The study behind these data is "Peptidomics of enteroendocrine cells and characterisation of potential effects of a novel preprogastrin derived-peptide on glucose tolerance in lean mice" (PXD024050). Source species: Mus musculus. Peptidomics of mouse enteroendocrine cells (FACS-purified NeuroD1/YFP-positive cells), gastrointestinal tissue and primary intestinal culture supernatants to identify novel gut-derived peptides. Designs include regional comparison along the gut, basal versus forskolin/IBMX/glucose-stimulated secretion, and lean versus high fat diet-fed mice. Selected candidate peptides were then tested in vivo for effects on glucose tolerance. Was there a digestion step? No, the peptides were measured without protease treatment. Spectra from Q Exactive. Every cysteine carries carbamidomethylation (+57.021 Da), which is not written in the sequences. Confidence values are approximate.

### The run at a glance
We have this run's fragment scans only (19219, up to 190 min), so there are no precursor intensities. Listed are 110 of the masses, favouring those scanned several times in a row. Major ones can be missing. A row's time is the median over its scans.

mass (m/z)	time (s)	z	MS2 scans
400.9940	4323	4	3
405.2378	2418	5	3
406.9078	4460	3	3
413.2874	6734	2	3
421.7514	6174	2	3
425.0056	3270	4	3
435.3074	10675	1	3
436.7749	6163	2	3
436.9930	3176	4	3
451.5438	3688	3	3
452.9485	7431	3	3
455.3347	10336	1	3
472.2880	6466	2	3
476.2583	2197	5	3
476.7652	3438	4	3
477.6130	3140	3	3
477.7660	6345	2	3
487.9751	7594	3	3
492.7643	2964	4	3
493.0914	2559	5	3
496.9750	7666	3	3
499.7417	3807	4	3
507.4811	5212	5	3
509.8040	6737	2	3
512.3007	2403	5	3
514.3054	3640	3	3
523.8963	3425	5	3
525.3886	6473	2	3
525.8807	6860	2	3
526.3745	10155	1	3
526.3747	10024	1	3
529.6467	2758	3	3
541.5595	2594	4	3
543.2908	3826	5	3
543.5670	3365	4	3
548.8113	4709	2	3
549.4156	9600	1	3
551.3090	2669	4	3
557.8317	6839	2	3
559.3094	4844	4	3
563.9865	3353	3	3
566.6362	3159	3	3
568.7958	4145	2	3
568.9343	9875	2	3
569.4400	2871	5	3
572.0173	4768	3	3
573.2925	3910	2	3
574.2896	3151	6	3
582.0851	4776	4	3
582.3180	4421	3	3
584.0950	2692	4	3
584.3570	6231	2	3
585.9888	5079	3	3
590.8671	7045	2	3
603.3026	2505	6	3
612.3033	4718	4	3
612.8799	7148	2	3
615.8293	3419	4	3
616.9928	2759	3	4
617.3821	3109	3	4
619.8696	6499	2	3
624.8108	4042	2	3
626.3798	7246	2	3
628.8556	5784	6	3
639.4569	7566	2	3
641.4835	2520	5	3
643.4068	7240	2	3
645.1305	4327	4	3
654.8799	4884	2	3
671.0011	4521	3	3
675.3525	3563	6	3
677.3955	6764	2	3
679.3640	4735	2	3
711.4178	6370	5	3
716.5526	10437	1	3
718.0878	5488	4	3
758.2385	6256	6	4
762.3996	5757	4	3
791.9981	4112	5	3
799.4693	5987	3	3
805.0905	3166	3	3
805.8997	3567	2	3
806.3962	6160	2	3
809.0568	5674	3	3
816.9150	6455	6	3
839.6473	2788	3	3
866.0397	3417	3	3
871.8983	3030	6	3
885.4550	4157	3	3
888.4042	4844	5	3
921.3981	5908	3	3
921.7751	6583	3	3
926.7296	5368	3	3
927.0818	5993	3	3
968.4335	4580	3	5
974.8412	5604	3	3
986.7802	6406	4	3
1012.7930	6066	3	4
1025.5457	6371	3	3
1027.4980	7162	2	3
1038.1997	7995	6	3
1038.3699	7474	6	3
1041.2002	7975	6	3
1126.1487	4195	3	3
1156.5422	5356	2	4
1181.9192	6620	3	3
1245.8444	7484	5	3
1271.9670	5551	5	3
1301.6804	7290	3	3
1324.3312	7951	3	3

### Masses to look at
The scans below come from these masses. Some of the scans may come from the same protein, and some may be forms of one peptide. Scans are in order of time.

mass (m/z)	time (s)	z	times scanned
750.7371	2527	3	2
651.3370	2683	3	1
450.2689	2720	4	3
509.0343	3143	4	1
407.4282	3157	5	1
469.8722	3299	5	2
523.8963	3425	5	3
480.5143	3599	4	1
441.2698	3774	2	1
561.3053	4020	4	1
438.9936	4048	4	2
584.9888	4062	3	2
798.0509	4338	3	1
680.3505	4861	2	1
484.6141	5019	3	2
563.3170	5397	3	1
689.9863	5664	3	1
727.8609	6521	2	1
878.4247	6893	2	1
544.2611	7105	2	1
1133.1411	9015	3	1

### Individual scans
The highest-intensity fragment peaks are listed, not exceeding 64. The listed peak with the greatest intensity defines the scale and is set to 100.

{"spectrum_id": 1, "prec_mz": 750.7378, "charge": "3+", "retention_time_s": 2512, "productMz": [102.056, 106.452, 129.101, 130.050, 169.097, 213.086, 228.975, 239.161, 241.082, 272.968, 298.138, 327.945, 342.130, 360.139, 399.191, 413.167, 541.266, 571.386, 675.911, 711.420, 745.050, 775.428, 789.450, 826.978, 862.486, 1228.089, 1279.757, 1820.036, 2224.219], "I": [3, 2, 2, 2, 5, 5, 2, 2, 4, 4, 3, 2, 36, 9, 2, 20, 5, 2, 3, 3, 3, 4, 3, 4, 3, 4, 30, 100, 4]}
Putative peptide: [Acetyl]-SETAPAETAAPAPVEKSPAKKK - highly likely
Source protein: Histone H1.5 (H1-5, P43276)
Explained peaks:
  1820.04 y18
  342.13 b3-H2O
  1279.76 y12
  413.17 b4-H2O
  360.14 b3
  169.10 internal AP
  241.08 b2-H2O
  298.14 internal PAE
  675.91 y13++
  102.06 a1
  745.05 precursor-NH3+++
  711.42 y14++
  571.39 y5
  129.10 y1-H2O
  130.05 b1

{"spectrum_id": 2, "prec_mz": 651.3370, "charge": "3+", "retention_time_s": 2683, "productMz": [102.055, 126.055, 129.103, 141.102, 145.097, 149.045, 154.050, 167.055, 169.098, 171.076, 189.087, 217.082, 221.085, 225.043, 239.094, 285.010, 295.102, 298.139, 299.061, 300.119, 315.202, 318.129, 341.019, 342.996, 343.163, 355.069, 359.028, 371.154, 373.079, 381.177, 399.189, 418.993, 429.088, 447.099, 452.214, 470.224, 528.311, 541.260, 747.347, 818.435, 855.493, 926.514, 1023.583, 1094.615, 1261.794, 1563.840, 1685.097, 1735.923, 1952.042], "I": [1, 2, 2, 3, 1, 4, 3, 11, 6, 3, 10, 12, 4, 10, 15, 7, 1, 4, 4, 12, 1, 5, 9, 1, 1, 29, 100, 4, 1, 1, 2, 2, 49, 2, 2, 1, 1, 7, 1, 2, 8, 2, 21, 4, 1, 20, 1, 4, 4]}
Putative peptide: SETAPAETAAPAPVEKSPAK - highly likely
Source protein: Histone H1.5 (H1-5, P43276)
Explained peaks:
  1023.58 y10
  1563.84 y16
  217.08 b2
  300.12 b3-H2O
  189.09 a2
  855.49 y8
  541.26 internal PAETAA
  318.13 b3
  371.15 b4-H2O
  298.14 internal PAE
  1094.62 y11
  1735.92 y18
  399.19 internal ETAP
  129.10 y1-H2O
  470.22 internal PAETA
  102.06 imm(E)
  315.20 y3

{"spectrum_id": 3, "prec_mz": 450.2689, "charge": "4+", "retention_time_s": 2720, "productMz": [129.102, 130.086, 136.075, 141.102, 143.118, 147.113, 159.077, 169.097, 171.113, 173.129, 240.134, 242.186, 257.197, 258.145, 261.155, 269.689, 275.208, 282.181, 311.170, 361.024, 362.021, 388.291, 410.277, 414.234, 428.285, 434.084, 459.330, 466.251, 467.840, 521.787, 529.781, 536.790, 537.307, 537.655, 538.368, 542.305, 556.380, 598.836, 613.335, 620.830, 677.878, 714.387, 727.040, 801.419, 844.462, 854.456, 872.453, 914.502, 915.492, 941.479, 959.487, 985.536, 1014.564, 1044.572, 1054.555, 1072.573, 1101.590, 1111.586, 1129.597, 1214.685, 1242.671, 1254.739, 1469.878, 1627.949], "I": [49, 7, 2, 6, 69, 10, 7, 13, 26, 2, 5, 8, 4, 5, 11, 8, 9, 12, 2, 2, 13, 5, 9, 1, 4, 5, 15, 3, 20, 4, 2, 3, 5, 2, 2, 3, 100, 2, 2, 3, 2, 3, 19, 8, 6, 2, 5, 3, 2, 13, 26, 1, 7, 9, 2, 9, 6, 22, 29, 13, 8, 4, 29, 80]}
Putative peptide: AVSASKERGGVSLPALKK - almost certain
Source protein: Histone H1.5 (H1-5, P43276)
Explained peaks:
  556.38 y5
  1627.95 y16
  143.12 a2
  129.10 y1-H2O
  1469.88 y14
  1129.60 b12
  171.11 b2
  1111.59 b12-H2O
  459.33 y4
  1214.69 a13
  169.10 internal PA
  282.18 internal LPA
  147.11 y1
  410.28 internal PALK
  275.21 y2
  1242.67 b13
  242.19 internal LK
  130.09 y1-NH3
  159.08 internal SA
  141.10 internal PA-CO
  258.15 b3
  388.29 y3
  240.13 b3-H2O
  521.79 b11++
  257.20 y2-H2O
  428.29 y8++
  1254.74 y12
  613.34 b13-NH3++
  311.17 b4-H2O

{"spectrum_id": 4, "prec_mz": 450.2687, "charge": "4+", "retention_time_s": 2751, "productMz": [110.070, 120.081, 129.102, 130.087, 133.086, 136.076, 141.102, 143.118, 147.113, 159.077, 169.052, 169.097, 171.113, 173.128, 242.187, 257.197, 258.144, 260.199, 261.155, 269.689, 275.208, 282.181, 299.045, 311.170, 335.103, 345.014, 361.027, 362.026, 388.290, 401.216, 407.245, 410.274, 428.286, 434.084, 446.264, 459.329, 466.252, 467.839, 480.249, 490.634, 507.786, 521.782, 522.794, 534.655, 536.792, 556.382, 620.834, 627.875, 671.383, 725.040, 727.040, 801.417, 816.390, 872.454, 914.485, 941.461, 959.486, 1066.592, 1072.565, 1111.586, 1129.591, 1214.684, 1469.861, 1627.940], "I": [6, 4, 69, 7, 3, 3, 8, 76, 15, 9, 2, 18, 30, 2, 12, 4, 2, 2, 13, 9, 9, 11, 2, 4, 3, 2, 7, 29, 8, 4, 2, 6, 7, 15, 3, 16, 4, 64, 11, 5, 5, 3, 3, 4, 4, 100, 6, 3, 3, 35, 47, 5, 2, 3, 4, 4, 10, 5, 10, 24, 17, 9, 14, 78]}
The same precursor as scan 3. Recurring here: scan 3's y1, y2, y3, y4, y5, y8++, y14 and y16.
Putative peptide: AVSASKERGGVSLPALKK - almost certain
Source protein: Histone H1.5 (H1-5, P43276)
Explained peaks:
  556.38 y5
  1627.94 y16
  143.12 a2
  129.10 y1-H2O
  171.11 b2
  1111.59 b12-H2O
  169.10 internal PA
  1129.59 b12
  459.33 y4
  147.11 y1
  1469.86 y14
  242.19 internal LK
  282.18 internal LPA
  275.21 y2
  159.08 internal SA
  141.10 internal PA-CO
  388.29 y3
  130.09 y1-NH3
  428.29 y8++
  410.27 internal PALK
  490.63 y14+++
  311.17 b4-H2O
  257.20 y2-H2O
  627.88 y12++
  521.78 b11++
  258.14 b3

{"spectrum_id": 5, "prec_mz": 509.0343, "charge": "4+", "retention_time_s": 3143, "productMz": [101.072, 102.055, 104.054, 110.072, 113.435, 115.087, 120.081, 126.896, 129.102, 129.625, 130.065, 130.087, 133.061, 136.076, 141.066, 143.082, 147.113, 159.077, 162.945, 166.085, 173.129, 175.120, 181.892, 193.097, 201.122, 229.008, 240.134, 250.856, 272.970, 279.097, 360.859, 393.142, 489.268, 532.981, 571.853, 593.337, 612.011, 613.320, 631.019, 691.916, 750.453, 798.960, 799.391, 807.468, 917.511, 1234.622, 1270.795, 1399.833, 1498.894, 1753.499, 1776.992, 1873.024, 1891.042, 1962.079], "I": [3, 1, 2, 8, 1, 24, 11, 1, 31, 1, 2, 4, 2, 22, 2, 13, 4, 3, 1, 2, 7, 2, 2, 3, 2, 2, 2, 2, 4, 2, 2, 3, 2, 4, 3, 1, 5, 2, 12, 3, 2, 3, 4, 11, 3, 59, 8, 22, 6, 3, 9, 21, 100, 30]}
Putative peptide: AAGGYDVEKNNSRIKLGLK - almost certain
Source protein: Histone H1.5 (H1-5, P43276)
Explained peaks:
  1891.04 y17
  129.10 y1-H2O
  1962.08 y18
  115.09 a2
  136.08 imm(Y)
  1399.83 y12
  1873.02 y17-H2O
  143.08 b2
  631.02 y17+++
  807.47 y14++
  1776.99 y15
  1270.80 y11
  1498.89 y13
  612.01 y16+++
  147.11 y1
  130.09 y1-NH3
  691.92 y12-NH3++
  571.85 y10++
  393.14 internal GGYD
  917.51 y16++
  798.96 y14-NH3++
  279.10 internal YD
  102.06 imm(E)

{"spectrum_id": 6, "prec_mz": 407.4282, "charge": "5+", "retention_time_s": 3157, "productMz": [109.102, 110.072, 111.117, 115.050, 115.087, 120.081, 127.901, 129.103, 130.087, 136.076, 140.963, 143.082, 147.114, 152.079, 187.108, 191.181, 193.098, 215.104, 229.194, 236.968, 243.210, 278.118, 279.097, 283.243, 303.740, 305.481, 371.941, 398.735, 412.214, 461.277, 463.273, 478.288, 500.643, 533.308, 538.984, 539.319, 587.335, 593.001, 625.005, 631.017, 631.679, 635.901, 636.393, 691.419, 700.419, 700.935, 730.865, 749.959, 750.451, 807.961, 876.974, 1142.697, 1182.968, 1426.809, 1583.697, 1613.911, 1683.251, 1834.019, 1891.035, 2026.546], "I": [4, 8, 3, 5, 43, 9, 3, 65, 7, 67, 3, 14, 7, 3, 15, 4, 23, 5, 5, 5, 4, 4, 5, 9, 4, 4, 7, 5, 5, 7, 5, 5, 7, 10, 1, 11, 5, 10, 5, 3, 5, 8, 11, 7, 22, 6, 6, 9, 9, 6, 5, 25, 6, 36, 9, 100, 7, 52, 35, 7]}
The same neutral mass as scan 5, at another charge and at about the same time. Shared peaks include that scan's b2, y1, y17 and y17+++.
Putative peptide: AAGGYDVEKNNSRIKLGLK - almost certain
Source protein: Histone H1.5 (H1-5, P43276)
Explained peaks:
  1613.91 y14
  136.08 imm(Y)
  129.10 y1-H2O
  1834.02 y16
  115.09 a2
  1891.04 y17
  1142.70 y10
  700.42 y12++
  187.11 internal DV-CO
  143.08 b2
  593.00 y15+++
  749.96 y13++
  635.90 y11++
  130.09 y1-NH3
  691.42 y12-H2O++
  147.11 y1
  215.10 internal DV
  279.10 internal YD
  115.05 internal GG
  631.02 y17+++

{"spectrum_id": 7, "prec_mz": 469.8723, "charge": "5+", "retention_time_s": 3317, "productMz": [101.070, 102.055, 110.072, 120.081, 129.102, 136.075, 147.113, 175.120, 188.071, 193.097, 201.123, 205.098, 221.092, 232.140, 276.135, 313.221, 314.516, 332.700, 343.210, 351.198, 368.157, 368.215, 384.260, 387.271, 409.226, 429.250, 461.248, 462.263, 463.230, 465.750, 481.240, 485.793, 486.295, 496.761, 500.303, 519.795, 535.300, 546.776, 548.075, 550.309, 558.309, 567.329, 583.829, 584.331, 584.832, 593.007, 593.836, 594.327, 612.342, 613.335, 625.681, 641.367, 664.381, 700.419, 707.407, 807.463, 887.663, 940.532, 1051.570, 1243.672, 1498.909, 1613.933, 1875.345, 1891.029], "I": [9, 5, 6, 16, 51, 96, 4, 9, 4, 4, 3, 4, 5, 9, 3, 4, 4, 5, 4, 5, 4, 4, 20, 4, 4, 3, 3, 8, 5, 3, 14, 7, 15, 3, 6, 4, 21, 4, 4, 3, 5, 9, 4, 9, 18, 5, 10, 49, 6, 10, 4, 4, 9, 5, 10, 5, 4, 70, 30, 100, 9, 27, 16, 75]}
Relative to scan 5, the neutral mass is about 312.22 Da heavier. The peaks in common include scan 5's y1, y13, y14++ and y17.
Putative peptide: KALAAGGYDVEKNNSRIKLGLK - highly likely
Source protein: Histone H1.5 (H1-5, P43276)
Explained peaks:
  136.08 imm(Y)
  1891.03 y17
  129.10 y1-H2O
  1613.93 y14
  384.26 b4
  1498.91 y13
  500.30 y13+++
  593.01 y15+++
  700.42 y12++
  807.46 y14++
  102.06 imm(E)
  147.11 y1
  313.22 b3

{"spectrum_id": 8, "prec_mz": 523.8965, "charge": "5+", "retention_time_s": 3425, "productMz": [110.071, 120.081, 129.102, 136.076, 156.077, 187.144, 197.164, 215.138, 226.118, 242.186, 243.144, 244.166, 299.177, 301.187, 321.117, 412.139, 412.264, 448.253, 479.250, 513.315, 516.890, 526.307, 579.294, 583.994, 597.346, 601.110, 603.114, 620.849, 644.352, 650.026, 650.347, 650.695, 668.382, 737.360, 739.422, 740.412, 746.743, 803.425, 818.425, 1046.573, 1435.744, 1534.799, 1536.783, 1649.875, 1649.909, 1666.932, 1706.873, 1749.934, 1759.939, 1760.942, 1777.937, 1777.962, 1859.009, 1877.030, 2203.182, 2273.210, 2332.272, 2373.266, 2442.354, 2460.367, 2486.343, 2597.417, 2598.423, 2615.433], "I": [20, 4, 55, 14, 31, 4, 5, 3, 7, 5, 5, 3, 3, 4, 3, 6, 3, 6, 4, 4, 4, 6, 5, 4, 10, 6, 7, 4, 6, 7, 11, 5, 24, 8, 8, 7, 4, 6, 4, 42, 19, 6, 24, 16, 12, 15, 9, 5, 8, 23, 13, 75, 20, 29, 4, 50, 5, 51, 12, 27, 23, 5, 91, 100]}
Putative peptide: KLTPQGQRDLDRIAGQVAAANKKH - highly likely
Source protein: Small ribosomal subunit protein eS19 (Rps19, Q9CZX8)
Explained peaks:
  2615.43 precursor
  1777.96 b16
  2273.21 y21
  156.08 y1
  1877.03 b17
  2460.37 b23
  668.38 y6
  1760.94 b16-NH3
  110.07 imm(H)
  1859.01 b17-H2O
  2442.35 b23-H2O
  1649.91 b15
  597.35 y5
  1759.94 b16-H2O
  739.42 y7
  650.03 b18+++
  526.31 y4
  242.19 b2
  2332.27 b22
  412.26 y3
  299.18 y5++

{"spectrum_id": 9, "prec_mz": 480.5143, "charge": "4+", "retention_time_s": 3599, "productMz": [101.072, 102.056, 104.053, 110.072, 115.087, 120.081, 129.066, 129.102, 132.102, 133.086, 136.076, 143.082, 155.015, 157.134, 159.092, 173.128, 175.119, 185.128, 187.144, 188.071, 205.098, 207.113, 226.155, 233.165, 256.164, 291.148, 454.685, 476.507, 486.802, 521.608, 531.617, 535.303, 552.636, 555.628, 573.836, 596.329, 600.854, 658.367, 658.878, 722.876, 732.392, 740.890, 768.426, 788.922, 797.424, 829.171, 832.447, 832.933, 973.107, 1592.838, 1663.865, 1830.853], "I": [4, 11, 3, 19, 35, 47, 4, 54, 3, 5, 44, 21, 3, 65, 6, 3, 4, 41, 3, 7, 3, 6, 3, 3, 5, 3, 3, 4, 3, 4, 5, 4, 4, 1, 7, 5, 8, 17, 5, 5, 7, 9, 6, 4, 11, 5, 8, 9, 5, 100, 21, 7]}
Putative peptide: ALAAGGYDVEKNNSRIKL - almost certain
Source protein: Histone H1.5 (H1-5, P43276)
Explained peaks:
  1592.84 y14
  157.13 a2
  136.08 imm(Y)
  185.13 b2
  115.09 internal AA-CO
  1663.87 y15
  143.08 internal AA
  658.37 y11++
  102.06 imm(E)
  832.45 y15++
  600.85 y10++
  768.43 y13++
  256.16 b3
  531.62 y14+++
  129.07 internal AG
  101.07 internal AG-CO
  486.80 y8++
  187.14 y3++
  132.10 y1

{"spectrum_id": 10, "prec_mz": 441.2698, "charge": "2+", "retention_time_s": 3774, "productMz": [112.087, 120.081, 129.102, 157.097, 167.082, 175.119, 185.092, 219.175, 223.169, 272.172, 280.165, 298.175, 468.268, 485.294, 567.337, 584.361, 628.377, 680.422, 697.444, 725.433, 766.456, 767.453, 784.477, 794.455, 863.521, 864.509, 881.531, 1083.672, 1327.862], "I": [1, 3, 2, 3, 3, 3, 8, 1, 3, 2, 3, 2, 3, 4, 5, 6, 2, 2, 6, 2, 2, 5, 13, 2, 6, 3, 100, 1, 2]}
Putative peptide: PSIVGRPR - almost certain
Source protein: Actin, cytoplasmic 1 (Actb, P60710) (or a close relative)
Explained peaks:
  881.53 precursor
  784.48 y7
  185.09 b2
  697.44 y6
  584.36 y5
  567.34 y5-NH3
  767.45 y7-NH3
  485.29 y4
  157.10 a2
  468.27 y4-NH3
  280.17 b3-H2O
  167.08 b2-H2O
  175.12 y1
  680.42 y6-NH3
  298.18 b3
  272.17 y2
  112.09 imm(R-NH3)

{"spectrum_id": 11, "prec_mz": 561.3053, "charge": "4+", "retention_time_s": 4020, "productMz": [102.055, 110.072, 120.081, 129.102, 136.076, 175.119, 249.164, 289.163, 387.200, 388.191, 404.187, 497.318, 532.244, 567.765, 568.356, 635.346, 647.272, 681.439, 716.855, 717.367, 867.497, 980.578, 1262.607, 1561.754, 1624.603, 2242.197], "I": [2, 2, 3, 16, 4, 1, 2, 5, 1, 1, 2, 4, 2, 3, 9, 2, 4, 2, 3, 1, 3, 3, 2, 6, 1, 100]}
Putative peptide: RVLQALEGLKMVEKDQDGGR - almost certain
Source protein: Small ribosomal subunit protein eS19 (Rps19, Q9CZX8)
Explained peaks:
  2242.20 precursor
  568.36 b5
  1561.75 y14
  289.16 y3
  497.32 b4
  647.27 y6
  567.77 y10++
  980.58 b9
  716.86 y13++
  120.08 b2-NH3++
  867.50 b8
  404.19 y4
  532.24 y5
  681.44 b6
  1262.61 y11
  249.16 b4++
  102.06 imm(E)
  175.12 y1
  388.19 y7++

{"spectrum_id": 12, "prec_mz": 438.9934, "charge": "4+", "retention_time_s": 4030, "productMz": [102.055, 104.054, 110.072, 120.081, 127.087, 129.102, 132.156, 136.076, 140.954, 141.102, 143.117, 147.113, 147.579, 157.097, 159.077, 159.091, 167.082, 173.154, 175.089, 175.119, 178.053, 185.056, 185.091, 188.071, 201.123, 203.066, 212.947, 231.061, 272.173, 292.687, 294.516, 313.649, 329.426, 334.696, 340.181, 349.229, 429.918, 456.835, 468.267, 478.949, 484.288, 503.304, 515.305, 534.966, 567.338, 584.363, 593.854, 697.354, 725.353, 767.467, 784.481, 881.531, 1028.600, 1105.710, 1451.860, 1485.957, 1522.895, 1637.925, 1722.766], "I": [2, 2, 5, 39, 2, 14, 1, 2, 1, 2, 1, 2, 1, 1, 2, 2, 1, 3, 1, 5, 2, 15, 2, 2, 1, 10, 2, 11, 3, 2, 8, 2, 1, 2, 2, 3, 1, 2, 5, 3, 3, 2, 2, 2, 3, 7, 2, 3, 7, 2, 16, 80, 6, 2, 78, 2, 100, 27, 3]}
Relative to scan 10, this peptide measures about 871.42 Da heavier. The peaks in common include that scan's y1, y2, y5 and y7.
Putative peptide: DDAPRAVFPSIVGRPR - almost certain
Source protein: Actin, cytoplasmic 1 (Actb, P60710) (or a close relative)
Explained peaks:
  1522.90 y14
  881.53 y8
  1451.86 y13
  120.08 imm(F)
  1637.93 y15
  784.48 y7
  129.10 internal VG-CO
  231.06 b2
  203.07 a2
  294.52 y8+++
  584.36 y5
  725.35 b7
  1028.60 y9
  175.12 y1
  468.27 y4-NH3
  567.34 y5-NH3
  272.17 y2
  349.23 y6++
  292.69 y5++
  313.65 b6++
  185.09 internal PS
  167.08 internal PS-H2O
  157.10 internal VG
  201.12 internal SI

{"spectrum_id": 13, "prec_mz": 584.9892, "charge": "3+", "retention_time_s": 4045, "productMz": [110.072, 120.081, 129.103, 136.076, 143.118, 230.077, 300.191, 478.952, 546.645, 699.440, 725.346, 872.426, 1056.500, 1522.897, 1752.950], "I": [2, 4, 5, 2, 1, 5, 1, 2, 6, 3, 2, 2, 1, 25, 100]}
Putative peptide: DDAPRAVFPSIVGRPR - highly likely
Source protein: Actin, cytoplasmic 1 (Actb, P60710) (or a close relative)
Explained peaks:
  1752.95 precursor
  1522.90 y14
  546.65 y15+++
  120.08 imm(F)
  725.35 b7
  872.43 b8
  300.19 internal SIV
  1056.50 b10

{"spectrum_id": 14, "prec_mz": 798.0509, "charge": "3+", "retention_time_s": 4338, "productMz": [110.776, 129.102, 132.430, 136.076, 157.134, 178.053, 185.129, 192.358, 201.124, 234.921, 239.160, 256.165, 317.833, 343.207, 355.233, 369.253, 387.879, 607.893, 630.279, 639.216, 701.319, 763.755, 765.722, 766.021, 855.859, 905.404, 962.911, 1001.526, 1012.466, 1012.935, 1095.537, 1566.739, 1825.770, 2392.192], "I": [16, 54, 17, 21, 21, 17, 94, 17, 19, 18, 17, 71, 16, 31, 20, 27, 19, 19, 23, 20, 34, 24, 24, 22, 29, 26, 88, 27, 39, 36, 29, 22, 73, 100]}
Putative peptide: IAALVVDNGSGMCKAGFAGDDAPR - highly likely
Source protein: Actin, cytoplasmic 1 (Actb, P60710)
Explained peaks:
  185.13 b2
  962.91 y19++
  1825.77 y18
  256.17 b3
  1012.47 y20++
  701.32 y7
  343.21 y3
  855.86 y17++
  369.25 b4
  905.40 y9
  630.28 y6
  157.13 a2
  355.23 internal AALV

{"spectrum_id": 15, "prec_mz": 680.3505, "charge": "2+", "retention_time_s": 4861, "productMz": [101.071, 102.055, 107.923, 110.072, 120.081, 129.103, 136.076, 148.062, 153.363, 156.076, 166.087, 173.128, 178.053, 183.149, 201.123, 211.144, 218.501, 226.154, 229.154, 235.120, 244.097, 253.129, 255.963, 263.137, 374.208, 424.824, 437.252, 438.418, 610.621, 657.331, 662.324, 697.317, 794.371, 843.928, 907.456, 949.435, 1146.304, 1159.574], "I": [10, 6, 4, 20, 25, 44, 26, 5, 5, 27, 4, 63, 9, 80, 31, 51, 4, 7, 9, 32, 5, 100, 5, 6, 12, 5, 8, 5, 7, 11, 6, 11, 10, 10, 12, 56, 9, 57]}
Putative peptide: TVPIYEGYALPH - almost certain
Source protein: Actin, cytoplasmic 1 (Actb, P60710) (or a close relative)
Explained peaks:
  253.13 y2
  183.15 internal PI-CO
  173.13 a2
  1159.57 y10
  949.44 y8
  211.14 internal PI
  235.12 y2-H2O
  201.12 b2
  156.08 y1
  136.08 imm(Y)
  110.07 imm(H)
  374.21 internal PIY
  657.33 y6
  437.25 y4
  102.06 imm(E)

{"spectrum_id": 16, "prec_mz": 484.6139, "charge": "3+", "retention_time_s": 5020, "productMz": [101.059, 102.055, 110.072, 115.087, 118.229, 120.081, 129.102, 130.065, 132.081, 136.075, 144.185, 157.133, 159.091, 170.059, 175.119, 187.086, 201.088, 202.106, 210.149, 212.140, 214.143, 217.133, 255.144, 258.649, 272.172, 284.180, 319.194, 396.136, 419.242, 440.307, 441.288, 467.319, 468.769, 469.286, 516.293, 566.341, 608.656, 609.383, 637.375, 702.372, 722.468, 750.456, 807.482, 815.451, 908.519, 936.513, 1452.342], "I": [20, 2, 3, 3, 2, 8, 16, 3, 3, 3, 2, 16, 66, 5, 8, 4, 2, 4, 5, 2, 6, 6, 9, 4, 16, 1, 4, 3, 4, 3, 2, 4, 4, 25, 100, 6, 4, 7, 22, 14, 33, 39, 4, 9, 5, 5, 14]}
Putative peptide: ARLQPALWPFPR - almost certain
Source protein: Beta-hexosaminidase subunit beta (Hexb, P20060)
Explained peaks:
  516.29 y4
  159.09 imm(W)
  750.46 b7
  722.47 a7
  469.29 b4
  637.38 b6
  272.17 y2
  702.37 y5
  815.45 y6
  255.14 y2-NH3
  120.08 imm(F)
  175.12 y1
  609.38 a6
  566.34 b5
  468.77 b8++
  419.24 y3
  258.65 y4++
  319.19 b6++

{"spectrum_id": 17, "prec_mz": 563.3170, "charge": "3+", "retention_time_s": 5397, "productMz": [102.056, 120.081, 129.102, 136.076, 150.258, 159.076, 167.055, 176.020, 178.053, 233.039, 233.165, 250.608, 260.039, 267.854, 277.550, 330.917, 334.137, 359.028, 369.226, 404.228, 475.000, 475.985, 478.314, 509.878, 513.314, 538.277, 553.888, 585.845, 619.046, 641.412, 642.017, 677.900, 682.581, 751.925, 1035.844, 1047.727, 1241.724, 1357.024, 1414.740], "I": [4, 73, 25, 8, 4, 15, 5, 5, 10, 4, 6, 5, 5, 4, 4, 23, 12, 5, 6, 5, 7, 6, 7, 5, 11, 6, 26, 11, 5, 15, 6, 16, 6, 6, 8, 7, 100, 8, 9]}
Putative peptide: DAFLASESLIKQIPR - highly likely
Source protein: Large ribosomal subunit protein uL1 (Rpl10a, P53026)
Explained peaks:
  1241.72 y11
  120.08 imm(F)
  677.90 y12++
  641.41 y5
  159.08 a2
  334.14 b3
  513.31 y4
  585.85 y10++
  102.06 imm(E)

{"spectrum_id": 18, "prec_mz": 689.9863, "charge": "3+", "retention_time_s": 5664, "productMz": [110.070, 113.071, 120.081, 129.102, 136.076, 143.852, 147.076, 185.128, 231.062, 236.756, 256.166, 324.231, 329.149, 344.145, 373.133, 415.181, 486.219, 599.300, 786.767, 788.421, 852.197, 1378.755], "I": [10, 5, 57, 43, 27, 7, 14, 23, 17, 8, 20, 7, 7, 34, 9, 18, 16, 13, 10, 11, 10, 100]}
Putative peptide: DDIAALVVDNGSGMCKAGFAG - highly likely
Source protein: Actin, cytoplasmic 1 (Actb, P60710)
Explained peaks:
  120.08 imm(F)
  344.15 b3
  256.17 internal IAA
  415.18 b4
  231.06 b2
  486.22 b5
  147.08 y2
  599.30 b6

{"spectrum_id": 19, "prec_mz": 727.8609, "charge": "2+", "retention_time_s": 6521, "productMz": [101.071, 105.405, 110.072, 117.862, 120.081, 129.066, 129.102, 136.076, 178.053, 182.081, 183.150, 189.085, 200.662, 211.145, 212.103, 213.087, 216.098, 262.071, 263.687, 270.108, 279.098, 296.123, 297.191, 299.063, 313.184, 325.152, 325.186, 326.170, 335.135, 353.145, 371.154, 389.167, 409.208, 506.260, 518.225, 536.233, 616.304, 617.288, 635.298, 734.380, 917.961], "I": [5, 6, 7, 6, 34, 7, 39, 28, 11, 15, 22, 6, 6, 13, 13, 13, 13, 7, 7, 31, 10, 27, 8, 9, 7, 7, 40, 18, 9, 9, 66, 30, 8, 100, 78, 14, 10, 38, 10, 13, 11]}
Putative peptide: [Acetyl]-STGTFVVSQPLNY - almost certain
Source protein: 4-trimethylaminobutyraldehyde dehydrogenase (Aldh9a1, Q9JLJ2)
Explained peaks:
  506.26 y4
  518.23 b5-H2O
  371.15 b4-H2O
  325.19 internal PLN
  617.29 b6-H2O
  120.08 imm(F)
  270.11 b3-H2O
  389.17 b4
  136.08 imm(Y)
  296.12 y2
  183.15 internal PL-CO
  182.08 y1
  536.23 b5
  216.10 internal SQ
  734.38 b7
  213.09 b2-H2O
  211.15 internal PL
  279.10 y2-NH3
  635.30 b6
  409.21 y3
  101.07 imm(Q)

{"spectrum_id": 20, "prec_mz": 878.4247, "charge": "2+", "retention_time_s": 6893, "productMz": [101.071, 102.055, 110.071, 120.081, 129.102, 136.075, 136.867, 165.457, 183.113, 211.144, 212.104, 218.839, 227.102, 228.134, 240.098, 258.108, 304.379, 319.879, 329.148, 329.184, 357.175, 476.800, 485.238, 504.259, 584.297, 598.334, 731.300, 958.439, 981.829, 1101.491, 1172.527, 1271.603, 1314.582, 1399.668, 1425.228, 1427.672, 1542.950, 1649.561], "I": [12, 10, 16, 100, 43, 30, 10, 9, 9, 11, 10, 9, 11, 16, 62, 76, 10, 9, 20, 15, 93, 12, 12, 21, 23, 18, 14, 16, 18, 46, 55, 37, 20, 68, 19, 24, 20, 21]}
Putative peptide: [Acetyl]-ASGVQVADEVCRIFY - almost certain
Source protein: Destrin (Dstn, Q9R0P5)
Explained peaks:
  120.08 imm(F)
  357.18 b4
  258.11 b3
  1399.67 y11
  240.10 b3-H2O
  1172.53 y9
  1101.49 y8
  1271.60 y10
  136.08 imm(Y)
  1427.67 b13
  584.30 b6
  329.15 y2
  598.33 y4
  228.13 internal VQ
  485.24 b5
  101.07 imm(Q)
  102.06 imm(E)

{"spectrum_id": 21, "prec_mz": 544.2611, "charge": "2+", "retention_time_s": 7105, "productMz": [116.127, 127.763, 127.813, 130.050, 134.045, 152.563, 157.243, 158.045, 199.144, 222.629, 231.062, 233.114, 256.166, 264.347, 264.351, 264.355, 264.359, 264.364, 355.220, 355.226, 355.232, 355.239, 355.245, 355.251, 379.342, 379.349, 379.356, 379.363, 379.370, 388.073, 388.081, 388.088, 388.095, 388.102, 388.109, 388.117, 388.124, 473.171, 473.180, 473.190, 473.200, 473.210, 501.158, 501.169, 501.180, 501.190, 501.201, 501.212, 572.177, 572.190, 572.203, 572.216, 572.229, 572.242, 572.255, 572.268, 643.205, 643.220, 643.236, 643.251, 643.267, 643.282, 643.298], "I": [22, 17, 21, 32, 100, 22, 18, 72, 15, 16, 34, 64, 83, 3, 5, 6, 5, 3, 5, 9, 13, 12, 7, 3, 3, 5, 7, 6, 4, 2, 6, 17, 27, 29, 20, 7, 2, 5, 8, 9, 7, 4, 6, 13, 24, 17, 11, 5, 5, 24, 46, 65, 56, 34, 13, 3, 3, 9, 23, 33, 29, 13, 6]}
Putative peptide: [Acetyl]-DDDIAALVVD - highly likely
Source protein: Actin, cytoplasmic 1 (Actb, P60710)
Explained peaks:
  134.05 y1
  256.17 internal IAA
  158.05 b1
  572.22 b5
  233.11 y2
  643.25 b6
  130.05 a1
  388.10 b3
  501.18 b4
  355.23 internal AALV
  473.19 a4

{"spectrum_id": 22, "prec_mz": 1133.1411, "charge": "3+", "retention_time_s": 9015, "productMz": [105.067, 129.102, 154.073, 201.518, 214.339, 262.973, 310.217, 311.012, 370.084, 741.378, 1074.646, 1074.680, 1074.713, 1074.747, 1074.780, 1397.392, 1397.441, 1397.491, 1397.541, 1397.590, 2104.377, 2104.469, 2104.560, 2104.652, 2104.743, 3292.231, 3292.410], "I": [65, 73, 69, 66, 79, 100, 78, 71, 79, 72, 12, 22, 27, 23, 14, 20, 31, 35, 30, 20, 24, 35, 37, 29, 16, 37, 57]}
Putative peptide: no reliable match

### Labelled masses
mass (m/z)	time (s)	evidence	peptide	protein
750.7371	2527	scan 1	[Acetyl]-SETAPAETAAPAPVEKSPAKKK	H1-5
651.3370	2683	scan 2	SETAPAETAAPAPVEKSPAK	H1-5
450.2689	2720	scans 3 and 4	AVSASKERGGVSLPALKK	H1-5
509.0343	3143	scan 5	AAGGYDVEKNNSRIKLGLK	H1-5
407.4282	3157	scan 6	AAGGYDVEKNNSRIKLGLK	H1-5
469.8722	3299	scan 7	KALAAGGYDVEKNNSRIKLGLK	H1-5
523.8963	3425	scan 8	KLTPQGQRDLDRIAGQVAAANKKH	Rps19
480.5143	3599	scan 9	ALAAGGYDVEKNNSRIKL	H1-5
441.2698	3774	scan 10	PSIVGRPR	Actb (or a close relative)
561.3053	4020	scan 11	RVLQALEGLKMVEKDQDGGR	Rps19
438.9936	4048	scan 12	DDAPRAVFPSIVGRPR	Actb (or a close relative)
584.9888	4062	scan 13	DDAPRAVFPSIVGRPR	Actb (or a close relative)
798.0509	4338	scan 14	IAALVVDNGSGMCKAGFAGDDAPR	Actb
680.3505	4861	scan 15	TVPIYEGYALPH	Actb (or a close relative)
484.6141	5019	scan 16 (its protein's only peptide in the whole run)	ARLQPALWPFPR	Hexb (rests on one peptide)
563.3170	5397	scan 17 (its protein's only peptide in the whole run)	DAFLASESLIKQIPR	Rpl10a (rests on one peptide)
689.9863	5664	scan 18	DDIAALVVDNGSGMCKAGFAG	Actb
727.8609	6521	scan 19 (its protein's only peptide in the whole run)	[Acetyl]-STGTFVVSQPLNY	Aldh9a1 (rests on one peptide)
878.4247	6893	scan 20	[Acetyl]-ASGVQVADEVCRIFY	Dstn
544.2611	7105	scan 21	[Acetyl]-DDDIAALVVD	Actb
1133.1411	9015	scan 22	unknown	-

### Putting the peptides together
- Scans 1, 2, 3, 4, 5, 6, 7 and 9: 6 peptides of Histone H1.5 (H1-5, P43276). These scans cover residues 2-23 and 47-85 of its 223 residues.
- Scans 8 and 11: 2 peptides of Small ribosomal subunit protein eS19 (Rps19, Q9CZX8). These scans cover residues 102-145 of its 145 residues.
- Scans 10, 12, 13, 14, 15, 18 and 21: 6 peptides of Actin, cytoplasmic 1 (Actb, P60710). These scans cover residues 2-39 and 162-173 of its 375 residues. 3 of the peptides could also come from a close relative.